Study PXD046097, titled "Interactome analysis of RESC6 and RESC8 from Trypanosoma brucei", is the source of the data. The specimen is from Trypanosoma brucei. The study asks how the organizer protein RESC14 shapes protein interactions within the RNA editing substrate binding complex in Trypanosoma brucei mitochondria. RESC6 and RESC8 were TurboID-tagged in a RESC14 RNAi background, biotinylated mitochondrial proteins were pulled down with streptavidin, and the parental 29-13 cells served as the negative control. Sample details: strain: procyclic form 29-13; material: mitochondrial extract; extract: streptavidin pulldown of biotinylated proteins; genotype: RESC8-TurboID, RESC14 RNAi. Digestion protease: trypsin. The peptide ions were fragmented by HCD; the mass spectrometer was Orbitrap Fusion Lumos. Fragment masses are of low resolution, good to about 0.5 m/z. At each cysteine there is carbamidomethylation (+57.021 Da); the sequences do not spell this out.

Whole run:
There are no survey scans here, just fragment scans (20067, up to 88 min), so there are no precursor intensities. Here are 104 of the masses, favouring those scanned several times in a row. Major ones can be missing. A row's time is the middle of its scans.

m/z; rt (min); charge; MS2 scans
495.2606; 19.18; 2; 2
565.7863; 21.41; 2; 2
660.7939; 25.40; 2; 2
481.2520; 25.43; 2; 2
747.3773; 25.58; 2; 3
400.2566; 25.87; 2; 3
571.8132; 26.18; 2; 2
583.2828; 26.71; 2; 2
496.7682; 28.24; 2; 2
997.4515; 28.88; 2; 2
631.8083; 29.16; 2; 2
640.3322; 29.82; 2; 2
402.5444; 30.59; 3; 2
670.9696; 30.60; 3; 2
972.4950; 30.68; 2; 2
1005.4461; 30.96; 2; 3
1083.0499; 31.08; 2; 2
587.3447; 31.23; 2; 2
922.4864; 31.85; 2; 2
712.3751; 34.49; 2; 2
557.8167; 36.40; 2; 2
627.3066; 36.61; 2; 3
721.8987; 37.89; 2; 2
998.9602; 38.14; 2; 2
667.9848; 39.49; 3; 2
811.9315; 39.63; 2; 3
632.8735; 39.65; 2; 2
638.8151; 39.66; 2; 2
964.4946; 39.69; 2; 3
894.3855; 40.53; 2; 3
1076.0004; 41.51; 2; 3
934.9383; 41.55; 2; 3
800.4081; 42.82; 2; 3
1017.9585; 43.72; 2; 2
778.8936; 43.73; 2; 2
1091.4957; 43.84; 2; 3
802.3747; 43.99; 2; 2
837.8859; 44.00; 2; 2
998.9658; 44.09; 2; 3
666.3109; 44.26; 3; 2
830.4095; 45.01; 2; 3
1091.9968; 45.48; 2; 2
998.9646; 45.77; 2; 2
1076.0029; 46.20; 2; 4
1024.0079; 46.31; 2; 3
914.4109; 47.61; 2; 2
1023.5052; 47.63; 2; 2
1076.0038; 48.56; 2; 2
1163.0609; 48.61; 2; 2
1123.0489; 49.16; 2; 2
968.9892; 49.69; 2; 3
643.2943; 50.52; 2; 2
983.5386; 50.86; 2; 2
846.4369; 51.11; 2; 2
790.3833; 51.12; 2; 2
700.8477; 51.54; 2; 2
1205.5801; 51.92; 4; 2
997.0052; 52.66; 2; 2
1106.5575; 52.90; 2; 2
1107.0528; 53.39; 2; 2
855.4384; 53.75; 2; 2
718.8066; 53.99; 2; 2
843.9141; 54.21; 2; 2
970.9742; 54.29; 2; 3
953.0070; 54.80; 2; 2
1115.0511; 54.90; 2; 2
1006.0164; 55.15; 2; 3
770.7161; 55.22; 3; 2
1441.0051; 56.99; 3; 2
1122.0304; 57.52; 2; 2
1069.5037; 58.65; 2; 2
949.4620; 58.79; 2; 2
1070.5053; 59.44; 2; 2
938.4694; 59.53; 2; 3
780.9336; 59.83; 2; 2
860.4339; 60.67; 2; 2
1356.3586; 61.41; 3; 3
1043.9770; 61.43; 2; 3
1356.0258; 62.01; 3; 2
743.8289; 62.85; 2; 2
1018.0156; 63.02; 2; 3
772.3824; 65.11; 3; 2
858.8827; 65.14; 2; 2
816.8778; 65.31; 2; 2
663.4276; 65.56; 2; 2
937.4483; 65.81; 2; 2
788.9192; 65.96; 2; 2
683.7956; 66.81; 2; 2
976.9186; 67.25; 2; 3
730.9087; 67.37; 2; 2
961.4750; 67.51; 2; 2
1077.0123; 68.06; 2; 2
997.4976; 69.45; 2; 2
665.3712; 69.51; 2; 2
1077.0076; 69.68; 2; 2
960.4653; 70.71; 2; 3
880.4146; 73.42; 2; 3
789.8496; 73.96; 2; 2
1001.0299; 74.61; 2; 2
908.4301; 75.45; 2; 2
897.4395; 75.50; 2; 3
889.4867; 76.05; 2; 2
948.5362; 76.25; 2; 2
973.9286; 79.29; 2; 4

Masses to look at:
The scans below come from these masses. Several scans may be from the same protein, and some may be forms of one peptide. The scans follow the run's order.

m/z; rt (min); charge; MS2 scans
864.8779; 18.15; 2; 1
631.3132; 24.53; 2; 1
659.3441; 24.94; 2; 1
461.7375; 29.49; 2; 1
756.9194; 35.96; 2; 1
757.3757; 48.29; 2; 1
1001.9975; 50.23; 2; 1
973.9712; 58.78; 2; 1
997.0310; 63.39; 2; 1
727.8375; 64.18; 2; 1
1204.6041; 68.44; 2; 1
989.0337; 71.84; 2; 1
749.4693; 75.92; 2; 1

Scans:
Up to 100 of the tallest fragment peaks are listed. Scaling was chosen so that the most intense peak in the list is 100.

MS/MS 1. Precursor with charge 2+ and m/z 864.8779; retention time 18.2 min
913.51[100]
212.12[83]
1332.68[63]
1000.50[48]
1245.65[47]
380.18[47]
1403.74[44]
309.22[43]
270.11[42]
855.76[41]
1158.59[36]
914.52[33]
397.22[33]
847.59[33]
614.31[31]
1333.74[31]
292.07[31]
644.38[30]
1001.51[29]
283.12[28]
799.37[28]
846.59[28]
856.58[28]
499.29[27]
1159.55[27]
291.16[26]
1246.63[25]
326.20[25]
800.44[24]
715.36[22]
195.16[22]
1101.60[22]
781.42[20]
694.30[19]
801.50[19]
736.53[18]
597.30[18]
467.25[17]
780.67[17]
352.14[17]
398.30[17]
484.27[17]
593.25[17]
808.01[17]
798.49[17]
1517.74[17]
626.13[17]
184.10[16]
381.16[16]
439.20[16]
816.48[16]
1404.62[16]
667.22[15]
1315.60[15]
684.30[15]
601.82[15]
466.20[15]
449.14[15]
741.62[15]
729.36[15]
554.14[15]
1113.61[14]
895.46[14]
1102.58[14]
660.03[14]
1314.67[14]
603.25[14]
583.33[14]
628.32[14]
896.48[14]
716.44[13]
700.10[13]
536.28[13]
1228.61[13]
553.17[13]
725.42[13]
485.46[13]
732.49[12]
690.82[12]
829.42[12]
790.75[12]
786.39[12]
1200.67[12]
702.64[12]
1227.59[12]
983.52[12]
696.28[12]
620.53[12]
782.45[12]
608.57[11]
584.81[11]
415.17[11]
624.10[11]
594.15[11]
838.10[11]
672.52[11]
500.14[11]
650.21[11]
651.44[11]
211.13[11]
Matched peaks: y2+ +HN = 270.11, y3+ +Q = 398.30, y4+ +T = 499.29, y5+ +D = 614.31, y6+ +T = 715.36, y8+ +PT = 913.51, y9+ +S = 1000.50, y10+ +T = 1101.60, y11+ +G = 1158.59, y12+ +S = 1245.65, y13+ +S = 1332.68, y14+ +A = 1403.74, y15+ +N = 1517.74, y16++ +P = 808.01, b2+ +NP = 212.12, b3+ +N = 326.20, b4+ +A = 397.22, b5+ +S = 484.27, b7+ +SG = 628.32, b8+ +T = 729.36, y5-NH3+ = 597.30, y9-NH3+ = 983.52, y12-H2O+ = 1227.59, y12-NH3+ = 1228.61, y13-NH3+ = 1315.60, b2-NH3+ = 195.16, b3-NH3+ = 309.22, b5-H2O+ = 466.20, b5-NH3+ = 467.25, a2+ = 184.10, y3-H2O+ or b4-NH3+ = 380.18, b9-H2O+ or y7-H2O+ = 798.49, b9-NH3+ or y7-NH3+ = 799.37, y7+ or b9+ = 816.48, b10-H2O+ or y8-H2O+ = 895.46, b14-NH3+ or y13-H2O+ = 1314.67, parent-H2O++ = 855.76, y4+ isotope = 500.14, y6+ isotope = 716.44, y8+ isotope = 914.52, y9+ isotope = 1001.51, y10+ isotope = 1102.58, y11+ isotope = 1159.55, y12+ isotope = 1246.63, y13+ isotope = 1333.74, y14+ isotope = 1404.62
Matches:
- NPNASSGTSPTTDTQHN - high
Source protein: Uncharacterized protein (Tb10.61.0680, Q387U8)

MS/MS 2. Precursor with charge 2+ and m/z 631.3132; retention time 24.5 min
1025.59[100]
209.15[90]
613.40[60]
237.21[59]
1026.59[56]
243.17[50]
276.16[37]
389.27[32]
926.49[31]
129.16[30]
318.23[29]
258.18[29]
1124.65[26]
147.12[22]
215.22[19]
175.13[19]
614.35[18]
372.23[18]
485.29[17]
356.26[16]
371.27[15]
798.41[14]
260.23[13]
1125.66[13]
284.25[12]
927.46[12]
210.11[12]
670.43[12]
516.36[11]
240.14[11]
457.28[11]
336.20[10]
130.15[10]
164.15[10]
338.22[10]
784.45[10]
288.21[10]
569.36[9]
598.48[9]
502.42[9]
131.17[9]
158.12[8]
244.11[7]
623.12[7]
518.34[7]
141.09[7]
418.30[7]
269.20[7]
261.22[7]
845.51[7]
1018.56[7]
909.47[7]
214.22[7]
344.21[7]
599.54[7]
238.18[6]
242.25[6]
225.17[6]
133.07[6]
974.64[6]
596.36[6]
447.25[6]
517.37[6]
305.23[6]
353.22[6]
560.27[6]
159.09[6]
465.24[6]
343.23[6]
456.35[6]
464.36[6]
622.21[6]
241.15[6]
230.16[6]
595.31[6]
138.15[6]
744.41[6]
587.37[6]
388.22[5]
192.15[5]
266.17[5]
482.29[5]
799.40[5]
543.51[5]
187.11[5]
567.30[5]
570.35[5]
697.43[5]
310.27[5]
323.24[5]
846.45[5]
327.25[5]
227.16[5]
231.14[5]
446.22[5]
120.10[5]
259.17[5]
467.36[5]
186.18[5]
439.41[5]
Matched peaks: y1+ +R = 175.13, y3+ +FC = 482.29, y4+ +S = 569.36, y5+ +T = 670.43, y6+ +Q = 798.41, y7+ +Q = 926.49, y8+ +V = 1025.59, y9+ +V = 1124.65, b2+ +HV = 237.21, b3+ +V = 336.20, y1-NH3+ = 158.12, y3-NH3+ = 465.24, b4-H2O+ = 446.22, b4-NH3+ = 447.25, a2+ = 209.15, b3-H2O+ or y2-NH3+ = 318.23, imm. F = 120.10, y6+ isotope = 799.40, y8+ isotope = 1026.59, y9+ isotope = 1125.66
Matches:
- HVVQQTSFCR - high
Source protein: Metaxin glutathione S-transferase domain-containing protein (Tb10.70.7770, Q38CI9)

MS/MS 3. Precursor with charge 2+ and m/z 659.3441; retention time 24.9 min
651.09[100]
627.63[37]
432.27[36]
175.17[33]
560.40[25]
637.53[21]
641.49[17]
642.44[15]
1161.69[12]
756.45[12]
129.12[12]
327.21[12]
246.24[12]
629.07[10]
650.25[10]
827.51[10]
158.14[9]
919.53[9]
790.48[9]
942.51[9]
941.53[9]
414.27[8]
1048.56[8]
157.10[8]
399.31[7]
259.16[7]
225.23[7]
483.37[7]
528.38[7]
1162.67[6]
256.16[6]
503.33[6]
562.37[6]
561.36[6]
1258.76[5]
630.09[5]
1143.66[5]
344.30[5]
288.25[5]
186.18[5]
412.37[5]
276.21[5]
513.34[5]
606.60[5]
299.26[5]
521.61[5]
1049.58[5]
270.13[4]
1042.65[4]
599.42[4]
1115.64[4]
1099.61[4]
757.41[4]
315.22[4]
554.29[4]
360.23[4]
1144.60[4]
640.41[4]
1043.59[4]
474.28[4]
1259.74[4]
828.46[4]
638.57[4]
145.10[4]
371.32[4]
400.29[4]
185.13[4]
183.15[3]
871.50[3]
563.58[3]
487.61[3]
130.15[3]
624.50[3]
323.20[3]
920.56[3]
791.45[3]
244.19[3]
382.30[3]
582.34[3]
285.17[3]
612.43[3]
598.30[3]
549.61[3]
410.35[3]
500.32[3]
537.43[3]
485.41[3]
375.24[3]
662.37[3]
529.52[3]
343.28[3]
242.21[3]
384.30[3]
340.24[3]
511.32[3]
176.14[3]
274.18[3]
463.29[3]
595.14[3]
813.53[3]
Matched peaks: y1+ +R = 175.17, y2+ +T = 276.21, y5+ +ANT = 562.37, y7+ +EV = 790.48, y8+ +E = 919.53, y9+ +E = 1048.56, y10+ +L = 1161.69, b3+ +RLE = 399.31, b4+ +E = 528.38, b6+ +EV = 756.45, b7+ +A = 827.51, b7++ = 414.27, b8+ +N = 941.53, b9+ +T = 1042.65, y1-NH3+ = 158.14, y2-NH3+ = 259.16, y3-NH3+ = 360.23, y4-NH3+ = 474.28, b3-NH3+ = 382.30, b4-NH3+ = 511.32, b5-NH3+ = 640.41, a1+ = 129.12, a2+ = 242.21, a3+ = 371.32, a4+ = 500.32, a10+ = 1115.64, parent-H2O++ = 650.25, b4+ isotope = 529.52, b6+ isotope = 757.41, y7+ isotope = 791.45, b7+ isotope = 828.46, y8+ isotope = 920.56, y9+ isotope = 1049.58, y10+ isotope = 1162.67
Matches:
- RLEEEVANTTR - high
Source protein: Uncharacterized protein (Tb06.3A7.1270, Q585A3)

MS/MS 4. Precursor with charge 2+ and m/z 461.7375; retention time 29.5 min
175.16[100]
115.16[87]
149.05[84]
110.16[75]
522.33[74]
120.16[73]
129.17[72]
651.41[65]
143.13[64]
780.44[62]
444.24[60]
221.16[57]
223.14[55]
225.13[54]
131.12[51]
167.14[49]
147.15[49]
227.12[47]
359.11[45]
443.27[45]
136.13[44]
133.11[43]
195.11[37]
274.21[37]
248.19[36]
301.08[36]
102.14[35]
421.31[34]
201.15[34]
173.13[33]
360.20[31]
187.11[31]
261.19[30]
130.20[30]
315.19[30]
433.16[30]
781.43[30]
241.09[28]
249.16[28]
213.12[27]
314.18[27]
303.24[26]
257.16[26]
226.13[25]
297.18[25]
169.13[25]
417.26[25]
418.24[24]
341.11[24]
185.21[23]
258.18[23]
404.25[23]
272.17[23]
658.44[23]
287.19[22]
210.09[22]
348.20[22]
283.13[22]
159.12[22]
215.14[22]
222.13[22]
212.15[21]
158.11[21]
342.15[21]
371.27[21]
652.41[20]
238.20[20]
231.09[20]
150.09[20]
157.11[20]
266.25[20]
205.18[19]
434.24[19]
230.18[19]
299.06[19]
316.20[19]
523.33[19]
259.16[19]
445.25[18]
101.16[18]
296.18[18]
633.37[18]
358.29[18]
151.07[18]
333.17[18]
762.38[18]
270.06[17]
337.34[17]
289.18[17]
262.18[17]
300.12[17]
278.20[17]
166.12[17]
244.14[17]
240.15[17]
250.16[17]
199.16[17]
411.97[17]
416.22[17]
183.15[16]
Matched peaks: y1+ +R = 175.16, y2+ +V = 274.21, y3+ +F = 421.31, y4+ +T = 522.33, y5+ +E = 651.41, y6+ +E = 780.44, b2+ +AA = 143.13, b3+ +E = 272.17, y1-H2O+ = 157.11, y1-NH3+ = 158.11, y2-NH3+ = 257.16, y3-NH3+ = 404.25, y5-H2O+ = 633.37, y6-H2O+ = 762.38, a2+ = 115.16, a3+ = 244.14, imm. F = 120.16, y4+ isotope = 523.33, y5+ isotope = 652.41, y6+ isotope = 781.43
Matches:
- AAEETFVR - high
Source protein: Metaxin glutathione S-transferase domain-containing protein (Tb10.70.7770, Q38CI9)

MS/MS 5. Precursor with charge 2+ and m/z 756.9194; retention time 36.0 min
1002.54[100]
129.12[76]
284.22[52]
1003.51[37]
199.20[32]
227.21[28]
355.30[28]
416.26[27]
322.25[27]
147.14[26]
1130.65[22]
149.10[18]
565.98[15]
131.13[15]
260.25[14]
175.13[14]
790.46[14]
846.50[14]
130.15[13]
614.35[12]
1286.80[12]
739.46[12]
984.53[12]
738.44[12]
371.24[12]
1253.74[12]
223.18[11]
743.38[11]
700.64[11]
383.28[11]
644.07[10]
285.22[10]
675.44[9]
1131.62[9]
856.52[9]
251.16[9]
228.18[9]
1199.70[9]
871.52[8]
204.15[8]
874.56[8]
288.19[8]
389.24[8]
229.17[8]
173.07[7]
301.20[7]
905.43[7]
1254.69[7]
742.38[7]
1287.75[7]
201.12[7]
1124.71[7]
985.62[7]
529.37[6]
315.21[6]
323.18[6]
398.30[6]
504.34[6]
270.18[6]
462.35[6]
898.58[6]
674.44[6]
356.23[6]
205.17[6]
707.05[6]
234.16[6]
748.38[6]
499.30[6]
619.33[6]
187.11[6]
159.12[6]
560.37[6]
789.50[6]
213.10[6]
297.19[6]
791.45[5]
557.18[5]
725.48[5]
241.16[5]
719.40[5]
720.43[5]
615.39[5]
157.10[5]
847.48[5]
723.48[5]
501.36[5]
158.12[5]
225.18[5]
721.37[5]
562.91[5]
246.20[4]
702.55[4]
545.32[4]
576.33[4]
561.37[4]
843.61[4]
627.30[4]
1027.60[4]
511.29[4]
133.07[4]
Matched peaks: y1+ +K = 147.14, y2+ +I = 260.25, y3+ +E = 389.24, y4+ +D = 504.34, y6+ +SQ = 719.40, y7+ +A = 790.46, y8+ +D = 905.43, y9+ +P = 1002.54, y10+ +K = 1130.65, y10++ = 565.98, y12+ +GV = 1286.80, y12++ = 644.07, y13++ +L = 700.64, b2+ +LL = 227.21, b3+ +G = 284.22, b4+ +V = 383.28, b7+ +KPD = 723.48, b11+ = 1124.71, b12+ +E = 1253.74, y1-H2O+ = 129.12, y3-H2O+ = 371.24, y5-H2O+ = 614.35, y9-H2O+ = 984.53, a2+ = 199.20, a4+ = 355.30, y7+ isotope = 791.45, y9-H2O+ isotope = 985.62, y9+ isotope = 1003.51, y10+ isotope = 1131.62, b12+ isotope = 1254.69, y12+ isotope = 1287.75
Matches:
- LLGVKPDASQDEIK - high
Source protein: Chaperone protein DNAJ, putative (Tb11.03.0110, Q387E9)

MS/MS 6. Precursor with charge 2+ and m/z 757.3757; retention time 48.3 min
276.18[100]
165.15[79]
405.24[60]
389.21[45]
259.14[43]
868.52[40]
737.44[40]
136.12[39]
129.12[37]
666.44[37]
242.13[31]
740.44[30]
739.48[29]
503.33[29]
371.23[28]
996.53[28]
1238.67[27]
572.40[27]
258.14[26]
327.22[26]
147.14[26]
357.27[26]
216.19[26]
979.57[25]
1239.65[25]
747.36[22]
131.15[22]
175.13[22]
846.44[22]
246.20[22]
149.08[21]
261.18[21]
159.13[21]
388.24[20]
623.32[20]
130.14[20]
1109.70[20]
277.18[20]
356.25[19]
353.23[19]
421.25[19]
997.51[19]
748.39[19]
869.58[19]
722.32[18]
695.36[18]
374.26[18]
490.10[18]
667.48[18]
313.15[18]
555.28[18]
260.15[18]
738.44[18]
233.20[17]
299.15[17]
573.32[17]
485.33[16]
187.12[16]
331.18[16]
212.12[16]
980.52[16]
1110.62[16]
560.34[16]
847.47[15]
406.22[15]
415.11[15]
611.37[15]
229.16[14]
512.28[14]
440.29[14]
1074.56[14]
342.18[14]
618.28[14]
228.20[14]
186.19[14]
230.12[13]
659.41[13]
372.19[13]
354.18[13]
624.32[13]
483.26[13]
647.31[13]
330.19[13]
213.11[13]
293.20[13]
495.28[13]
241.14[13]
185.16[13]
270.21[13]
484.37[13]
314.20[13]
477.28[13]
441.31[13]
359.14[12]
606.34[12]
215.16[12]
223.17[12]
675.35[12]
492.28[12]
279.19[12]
Matched peaks: y1+ +K = 147.14, y2+ +V = 246.20, y3+ +Q = 374.26, y4+ +E = 503.33, y5+ +Y = 666.44, y6+ +A = 737.44, y7+ +M = 868.52, y8+ +Q = 996.53, y9+ +I = 1109.70, y10+ +E = 1238.67, b2+ +FQ = 276.18, b3+ +E = 405.24, y1-H2O+ = 129.12, y2-H2O+ = 228.20, y2-NH3+ = 229.16, y3-H2O+ = 356.25, y3-NH3+ = 357.27, y4-H2O+ = 485.33, b2-H2O+ = 258.14, b2-NH3+ = 259.14, b3-NH3+ = 388.24, imm. Y = 136.12, b3+ isotope = 406.22, y5+ isotope = 667.48, y6+ isotope = 738.44, y7+ isotope = 869.58, y8+ isotope = 997.51, y9+ isotope = 1110.62, y10+ isotope = 1239.65
Matches:
- FQEIQMAYEQVK - high
Source protein: Chaperone protein DNAJ, putative (Tb10.61.3100, Q388L6)

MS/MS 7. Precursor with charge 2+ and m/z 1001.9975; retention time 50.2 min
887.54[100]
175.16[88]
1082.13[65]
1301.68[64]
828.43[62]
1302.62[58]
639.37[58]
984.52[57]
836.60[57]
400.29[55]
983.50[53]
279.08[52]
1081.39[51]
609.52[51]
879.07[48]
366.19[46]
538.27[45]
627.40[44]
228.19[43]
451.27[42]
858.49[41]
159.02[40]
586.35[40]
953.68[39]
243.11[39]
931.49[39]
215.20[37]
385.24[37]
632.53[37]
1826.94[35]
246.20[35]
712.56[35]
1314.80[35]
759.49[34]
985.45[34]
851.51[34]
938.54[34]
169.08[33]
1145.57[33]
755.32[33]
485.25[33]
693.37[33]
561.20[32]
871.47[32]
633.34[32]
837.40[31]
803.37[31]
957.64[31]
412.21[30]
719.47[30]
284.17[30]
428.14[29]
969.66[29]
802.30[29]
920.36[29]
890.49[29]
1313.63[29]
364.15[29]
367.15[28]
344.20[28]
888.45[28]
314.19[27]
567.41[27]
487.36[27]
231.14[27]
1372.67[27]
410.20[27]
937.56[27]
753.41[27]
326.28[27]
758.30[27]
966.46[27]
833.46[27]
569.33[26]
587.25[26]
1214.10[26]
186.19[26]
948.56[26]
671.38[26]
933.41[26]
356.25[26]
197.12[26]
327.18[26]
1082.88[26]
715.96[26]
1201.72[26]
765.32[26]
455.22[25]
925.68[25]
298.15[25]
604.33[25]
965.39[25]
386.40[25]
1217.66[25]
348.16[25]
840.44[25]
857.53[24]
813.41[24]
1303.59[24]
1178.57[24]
Matched peaks: y3+ +CGK = 364.15, y4+ +S = 451.27, y5+ +S = 538.27, y6+ +T = 639.37, y7+ +Y = 802.30, y10+ +EDV = 1145.57, y12+ +GV = 1301.68, y13+ +A = 1372.67, b7+ = 759.49, b8+ +V = 858.49, b11+ +EDV = 1201.72, y2-H2O+ = 186.19, b8-H2O+ = 840.44, b9-H2O+ = 969.66, y12+ isotope = 1302.62
Matches:
- KILEFAGVEDVYTSSCGK - fairly high
Source protein: Small ribosomal subunit protein uS5 (Tb10.61.1960, Q388D3)

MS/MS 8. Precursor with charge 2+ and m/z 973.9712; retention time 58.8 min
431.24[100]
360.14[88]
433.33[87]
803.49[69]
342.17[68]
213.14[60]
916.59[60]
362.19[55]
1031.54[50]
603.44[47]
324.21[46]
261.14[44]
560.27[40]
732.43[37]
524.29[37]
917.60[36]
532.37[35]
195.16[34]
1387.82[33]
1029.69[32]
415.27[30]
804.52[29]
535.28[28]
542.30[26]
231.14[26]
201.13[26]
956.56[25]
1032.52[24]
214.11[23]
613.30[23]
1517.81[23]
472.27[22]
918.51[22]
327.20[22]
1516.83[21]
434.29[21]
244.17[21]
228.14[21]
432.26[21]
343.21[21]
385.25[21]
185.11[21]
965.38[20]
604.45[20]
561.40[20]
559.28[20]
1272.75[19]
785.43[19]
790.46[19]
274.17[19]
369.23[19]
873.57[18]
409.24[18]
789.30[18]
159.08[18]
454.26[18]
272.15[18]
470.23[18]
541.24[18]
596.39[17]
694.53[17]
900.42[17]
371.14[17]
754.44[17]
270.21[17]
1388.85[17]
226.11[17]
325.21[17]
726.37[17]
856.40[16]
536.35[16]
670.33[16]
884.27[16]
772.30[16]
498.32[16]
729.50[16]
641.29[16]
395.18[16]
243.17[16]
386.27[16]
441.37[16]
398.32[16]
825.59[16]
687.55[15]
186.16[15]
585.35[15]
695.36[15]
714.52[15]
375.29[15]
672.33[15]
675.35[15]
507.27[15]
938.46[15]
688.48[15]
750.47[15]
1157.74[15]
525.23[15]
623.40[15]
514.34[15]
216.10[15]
Matched peaks: y2+ +NK = 261.14, y3+ +T = 362.19, y4+ +A = 433.33, y5+ +V = 532.37, y6+ +A = 603.44, y7+ +E = 732.43, y8+ +A = 803.49, y9+ +L = 916.59, y10+ +L = 1029.69, y11+ +Q = 1157.74, y12+ +D = 1272.75, y13+ +D = 1387.82, y13++ = 694.53, y14+ +E = 1516.83, b2+ +(+42.01)-ST = 231.14, b3+ +E = 360.14, b4+ +A = 431.24, b5+ +E = 560.27, b6+ +D = 675.35, b7+ +D = 790.46, b9+ +QL = 1031.54, y2-H2O+ = 243.17, y2-NH3+ = 244.17, y4-H2O+ = 415.27, y5-H2O+ = 514.34, y6-H2O+ = 585.35, b2-H2O+ = 213.14, b3-H2O+ = 342.17, b5-H2O+ = 542.30, b7-H2O+ = 772.30, b8-H2O+ = 900.42, y8-H2O+ or y15-H2O++ = 785.43, b4+ isotope = 432.26, y4+ isotope = 434.29, b5+ isotope = 561.40, y6+ isotope = 604.45, y8+ isotope = 804.52, y9+ isotope = 917.60, b9+ isotope = 1032.52, y13+ isotope = 1388.85, y14+ isotope = 1517.81
Matches:
- (+42.01)-STEAEDDQLLAEAVATNK - high
Source protein: Uncharacterized protein (Tb11.18.0003, Q386T2)

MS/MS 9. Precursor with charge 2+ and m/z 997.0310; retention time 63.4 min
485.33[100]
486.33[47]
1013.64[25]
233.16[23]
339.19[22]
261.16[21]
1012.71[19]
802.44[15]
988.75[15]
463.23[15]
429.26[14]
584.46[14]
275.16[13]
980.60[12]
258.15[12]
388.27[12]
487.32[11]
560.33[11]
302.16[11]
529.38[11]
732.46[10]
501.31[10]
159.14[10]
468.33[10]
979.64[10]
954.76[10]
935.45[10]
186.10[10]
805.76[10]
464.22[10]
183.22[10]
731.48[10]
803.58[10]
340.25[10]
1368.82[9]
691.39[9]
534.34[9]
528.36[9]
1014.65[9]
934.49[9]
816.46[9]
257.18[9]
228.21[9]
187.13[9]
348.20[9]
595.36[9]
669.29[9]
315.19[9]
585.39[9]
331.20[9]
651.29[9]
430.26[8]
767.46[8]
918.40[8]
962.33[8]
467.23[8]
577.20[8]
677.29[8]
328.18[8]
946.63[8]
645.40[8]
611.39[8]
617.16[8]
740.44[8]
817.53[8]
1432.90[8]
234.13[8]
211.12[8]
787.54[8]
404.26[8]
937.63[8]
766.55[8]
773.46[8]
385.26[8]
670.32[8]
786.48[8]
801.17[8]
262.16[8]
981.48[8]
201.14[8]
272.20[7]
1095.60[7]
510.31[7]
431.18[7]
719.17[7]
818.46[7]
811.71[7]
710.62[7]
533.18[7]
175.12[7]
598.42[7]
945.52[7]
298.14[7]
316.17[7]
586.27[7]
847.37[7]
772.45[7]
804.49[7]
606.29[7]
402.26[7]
Matched peaks: y2+ +QK = 275.16, y3+ +L = 388.27, y4+ +P = 485.33, y5+ +V = 584.46, y6+ +F = 731.48, y7+ +A = 802.44, y9+ +PI = 1012.71, b2+ +FL = 261.16, b3+ +S = 348.20, b4+ +D = 463.23, b9+ = 981.48, y2-H2O+ = 257.18, y2-NH3+ = 258.15, y4-H2O+ = 467.23, y4-NH3+ = 468.33, b8-H2O+ = 816.46, a2+ = 233.16, a5+ = 534.34, y7+ isotope = 803.58
Matches:
- FLSDVGNTM(+15.99)PIAFVPLQK - high
Source protein: Cytochrome C oxidase assembly protein, putative (Tb10.70.4380, Q38BT4)

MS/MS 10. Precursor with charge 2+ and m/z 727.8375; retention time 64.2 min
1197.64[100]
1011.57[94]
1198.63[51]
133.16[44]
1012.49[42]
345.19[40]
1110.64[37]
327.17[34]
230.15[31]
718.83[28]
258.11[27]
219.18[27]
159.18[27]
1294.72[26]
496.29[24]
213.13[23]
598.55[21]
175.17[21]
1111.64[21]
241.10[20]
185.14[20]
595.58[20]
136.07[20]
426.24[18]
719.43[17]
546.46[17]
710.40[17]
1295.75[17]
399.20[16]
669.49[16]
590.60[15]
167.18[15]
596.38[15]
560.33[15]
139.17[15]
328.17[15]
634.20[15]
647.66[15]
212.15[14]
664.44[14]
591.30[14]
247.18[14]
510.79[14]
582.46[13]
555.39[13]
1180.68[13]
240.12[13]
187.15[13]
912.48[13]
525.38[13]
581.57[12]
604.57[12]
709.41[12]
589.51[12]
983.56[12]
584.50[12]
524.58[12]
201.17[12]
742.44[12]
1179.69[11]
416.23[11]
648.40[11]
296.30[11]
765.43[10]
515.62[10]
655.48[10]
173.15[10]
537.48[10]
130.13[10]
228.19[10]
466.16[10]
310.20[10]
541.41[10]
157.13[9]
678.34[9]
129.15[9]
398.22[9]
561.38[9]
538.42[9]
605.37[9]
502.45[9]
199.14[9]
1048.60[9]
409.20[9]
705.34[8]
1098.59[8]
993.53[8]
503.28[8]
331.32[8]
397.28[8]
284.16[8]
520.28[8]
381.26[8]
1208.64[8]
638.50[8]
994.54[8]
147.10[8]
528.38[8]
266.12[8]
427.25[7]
Matched peaks: nothing assigned
Matches: not identified

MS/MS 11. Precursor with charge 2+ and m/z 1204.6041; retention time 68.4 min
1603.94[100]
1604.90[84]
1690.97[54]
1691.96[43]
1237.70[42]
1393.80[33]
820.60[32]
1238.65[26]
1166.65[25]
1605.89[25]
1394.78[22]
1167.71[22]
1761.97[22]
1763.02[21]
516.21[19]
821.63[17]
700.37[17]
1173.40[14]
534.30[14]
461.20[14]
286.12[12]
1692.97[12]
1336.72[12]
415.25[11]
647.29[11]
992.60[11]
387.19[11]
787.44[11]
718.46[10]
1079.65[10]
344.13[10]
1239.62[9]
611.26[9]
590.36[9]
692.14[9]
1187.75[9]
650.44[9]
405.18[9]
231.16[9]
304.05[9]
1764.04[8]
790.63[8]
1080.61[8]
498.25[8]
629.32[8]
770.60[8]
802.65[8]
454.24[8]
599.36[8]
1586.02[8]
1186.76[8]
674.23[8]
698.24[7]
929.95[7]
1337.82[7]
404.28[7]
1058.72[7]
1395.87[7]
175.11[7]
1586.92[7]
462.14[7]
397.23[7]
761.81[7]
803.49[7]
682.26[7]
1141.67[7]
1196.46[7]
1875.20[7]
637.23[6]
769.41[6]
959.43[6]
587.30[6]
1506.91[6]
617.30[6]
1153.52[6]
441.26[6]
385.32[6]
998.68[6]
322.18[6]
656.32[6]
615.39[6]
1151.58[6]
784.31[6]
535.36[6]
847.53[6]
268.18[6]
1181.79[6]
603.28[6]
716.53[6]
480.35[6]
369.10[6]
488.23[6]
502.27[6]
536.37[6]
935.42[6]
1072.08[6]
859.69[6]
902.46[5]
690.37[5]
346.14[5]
Matched peaks: y1+ +R = 175.11, y2+ +F = 322.18, y4+ +TL = 536.37, y5+ +N = 650.44, y7+ +GI = 820.60, y9+ +GD = 992.60, y10+ +S = 1079.65, y11+ +S = 1166.65, y12+ +A = 1237.70, y13+ +V = 1336.72, y14+ +G = 1393.80, y15+ +L = 1506.91, y16+ +P = 1603.94, y17+ +S = 1690.97, y18+ +A = 1761.97, y19+ +L = 1875.20, b3+ +TSD = 304.05, b4+ +T = 405.18, b5+ +E = 534.30, b6+ +L = 647.29, b7+ +A = 718.46, b9+ +SP = 902.46, y16-H2O+ = 1586.02, b3-H2O+ = 286.12, b4-H2O+ = 387.19, b5-H2O+ = 516.21, b6-H2O+ = 629.32, b7-H2O+ = 700.37, b8-H2O+ = 787.44, a7+ = 690.37, b5+ isotope = 535.36, y7+ isotope = 821.63, y10+ isotope = 1080.61, y11+ isotope = 1167.71, y12+ isotope = 1238.65, y13+ isotope = 1337.82, y14+ isotope = 1394.78, y16+ isotope = 1604.90, y17+ isotope = 1691.96, y18+ isotope = 1763.02
Matches:
- TSDTELASPLGVASSGDGINTLFR - high
Source protein: Uncharacterized protein (Tb11.18.0003, Q386T2)

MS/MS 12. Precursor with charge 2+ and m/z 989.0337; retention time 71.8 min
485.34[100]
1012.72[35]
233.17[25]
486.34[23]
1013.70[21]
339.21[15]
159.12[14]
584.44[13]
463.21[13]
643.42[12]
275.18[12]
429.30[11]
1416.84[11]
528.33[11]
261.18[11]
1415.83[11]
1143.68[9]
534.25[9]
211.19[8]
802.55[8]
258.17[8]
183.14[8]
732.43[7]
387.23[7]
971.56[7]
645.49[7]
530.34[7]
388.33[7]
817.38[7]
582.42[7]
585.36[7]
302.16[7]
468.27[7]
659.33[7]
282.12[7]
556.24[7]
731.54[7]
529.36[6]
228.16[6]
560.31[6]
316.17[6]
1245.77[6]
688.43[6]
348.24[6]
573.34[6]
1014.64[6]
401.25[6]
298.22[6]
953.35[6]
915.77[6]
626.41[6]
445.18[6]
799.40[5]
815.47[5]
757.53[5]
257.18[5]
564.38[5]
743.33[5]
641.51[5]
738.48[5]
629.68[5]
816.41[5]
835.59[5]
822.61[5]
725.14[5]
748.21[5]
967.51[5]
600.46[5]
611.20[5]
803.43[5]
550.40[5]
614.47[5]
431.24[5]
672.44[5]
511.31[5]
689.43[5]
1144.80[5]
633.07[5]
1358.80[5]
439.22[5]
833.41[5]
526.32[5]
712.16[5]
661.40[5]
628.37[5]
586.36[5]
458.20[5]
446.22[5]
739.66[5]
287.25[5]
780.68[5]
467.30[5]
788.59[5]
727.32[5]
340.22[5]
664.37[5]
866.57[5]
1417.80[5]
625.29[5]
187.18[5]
Relative to scan 9, this peptide measures about 15.99 Da lighter. Recurring here: that scan's b4+, y2+, y3+, y4+, y5+, y6+, y7+ and y9+.
Matched peaks: y2+ +QK = 275.18, y3+ +L = 388.33, y4+ +P = 485.34, y5+ +V = 584.44, y6+ +F = 731.54, y7+ +A = 802.55, y9+ +PI = 1012.72, y10+ +M = 1143.68, y12+ +NT = 1358.80, y13+ +G = 1415.83, y15++ +DV = 815.47, b2+ +FL = 261.18, b3+ +S = 348.24, b4+ +D = 463.21, y2-H2O+ = 257.18, y2-NH3+ = 258.17, y4-H2O+ = 467.30, y4-NH3+ = 468.27, b4-H2O+ = 445.18, b8-NH3+ = 817.38, a2+ = 233.17, a5+ = 534.25, y4+ isotope = 486.34, y7+ isotope = 803.43, y9+ isotope = 1013.70, y10+ isotope = 1144.80, y13+ isotope = 1416.84
Matches:
- FLSDVGNTMPIAFVPLQK - high
Source protein: Cytochrome C oxidase assembly protein, putative (Tb10.70.4380, Q38BT4)

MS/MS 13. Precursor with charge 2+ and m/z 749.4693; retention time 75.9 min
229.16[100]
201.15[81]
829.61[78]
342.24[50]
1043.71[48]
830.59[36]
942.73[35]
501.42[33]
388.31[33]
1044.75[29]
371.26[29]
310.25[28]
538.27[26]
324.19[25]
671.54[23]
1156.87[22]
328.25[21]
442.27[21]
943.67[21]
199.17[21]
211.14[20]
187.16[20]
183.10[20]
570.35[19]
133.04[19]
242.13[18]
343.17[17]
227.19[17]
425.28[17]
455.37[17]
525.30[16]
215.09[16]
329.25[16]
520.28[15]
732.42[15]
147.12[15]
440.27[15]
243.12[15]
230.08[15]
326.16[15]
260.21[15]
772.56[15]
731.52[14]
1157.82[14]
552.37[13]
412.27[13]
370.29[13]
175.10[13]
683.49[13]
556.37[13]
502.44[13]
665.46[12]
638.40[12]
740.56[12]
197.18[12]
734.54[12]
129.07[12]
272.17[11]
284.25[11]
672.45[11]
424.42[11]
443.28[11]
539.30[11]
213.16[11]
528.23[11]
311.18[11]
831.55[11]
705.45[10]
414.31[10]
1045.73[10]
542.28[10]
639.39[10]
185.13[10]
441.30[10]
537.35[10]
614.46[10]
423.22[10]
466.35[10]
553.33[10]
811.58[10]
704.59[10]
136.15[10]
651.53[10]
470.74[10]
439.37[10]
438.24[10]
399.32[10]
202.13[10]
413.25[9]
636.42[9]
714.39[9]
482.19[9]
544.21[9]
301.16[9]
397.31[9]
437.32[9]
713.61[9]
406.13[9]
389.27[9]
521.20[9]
Matched peaks: y1+ +K = 147.12, y2+ +L = 260.21, y3+ +Q = 388.31, y4+ +L = 501.42, y5+ +L = 614.46, y6+ +G = 671.54, y7+ +T = 772.56, y8+ +G = 829.61, y9+ +I = 942.73, y10+ +T = 1043.71, y11+ +L = 1156.87, b2+ +EV = 229.16, b3+ +L = 342.24, b4+ +L = 455.37, b5+ +T = 556.37, y3-H2O+ = 370.29, y3-NH3+ = 371.26, y8-H2O+ = 811.58, b2-H2O+ = 211.14, b3-H2O+ = 324.19, b4-H2O+ = 437.32, b6-H2O+ = 651.53, a2+ = 201.15, parent-H2O++ = 740.56, y3+ isotope = 389.27, y4+ isotope = 502.44, y6+ isotope = 672.45, y8+ isotope = 830.59, y9+ isotope = 943.67, y10+ isotope = 1044.75, y11+ isotope = 1157.82
Matches:
- EVLLTIGTGLLQLK - high
Source protein: Protein-serine/threonine kinase (TB927.1.1000, Q4GZB8)

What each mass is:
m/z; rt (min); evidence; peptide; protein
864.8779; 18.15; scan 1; NPNASSGTSPTTDTQHN; Uncharacterized protein (Q387U8)
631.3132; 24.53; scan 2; HVVQQTSFCR; Metaxin glutathione S-transferase domain-containing protein (Q38CI9)
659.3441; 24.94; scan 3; RLEEEVANTTR; Uncharacterized protein (Q585A3)
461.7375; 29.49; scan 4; AAEETFVR; Metaxin glutathione S-transferase domain-containing protein (Q38CI9)
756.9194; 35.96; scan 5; LLGVKPDASQDEIK; Chaperone protein DNAJ, putative (Q387E9)
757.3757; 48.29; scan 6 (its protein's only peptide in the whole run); FQEIQMAYEQVK; Chaperone protein DNAJ, putative (Q388L6) (rests on one peptide)
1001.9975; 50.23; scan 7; KILEFAGVEDVYTSSCGK; Small ribosomal subunit protein uS5 (Q388D3)
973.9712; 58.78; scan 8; (+42.01)-STEAEDDQLLAEAVATNK; Uncharacterized protein (Q386T2)
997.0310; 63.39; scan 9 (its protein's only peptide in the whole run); FLSDVGNTM(+15.99)PIAFVPLQK; Cytochrome C oxidase assembly protein, putative (Q38BT4) (rests on one peptide)
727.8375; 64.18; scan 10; unlabelled; -
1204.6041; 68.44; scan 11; TSDTELASPLGVASSGDGINTLFR; Uncharacterized protein (Q386T2)
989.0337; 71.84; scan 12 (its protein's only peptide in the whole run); FLSDVGNTMPIAFVPLQK; Cytochrome C oxidase assembly protein, putative (Q38BT4) (rests on one peptide)
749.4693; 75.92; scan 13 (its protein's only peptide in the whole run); EVLLTIGTGLLQLK; Protein-serine/threonine kinase (Q4GZB8) (rests on one peptide)

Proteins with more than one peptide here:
- Scans 2 and 4: 2 peptides of Metaxin glutathione S-transferase domain-containing protein (Tb10.70.7770, Q38CI9). These scans cover residues 154-163 and 281-288 of its 334 residues.
- Scans 8 and 11: 2 peptides of Uncharacterized protein (Tb11.18.0003, Q386T2). These scans cover residues 2-43 of its 809 residues.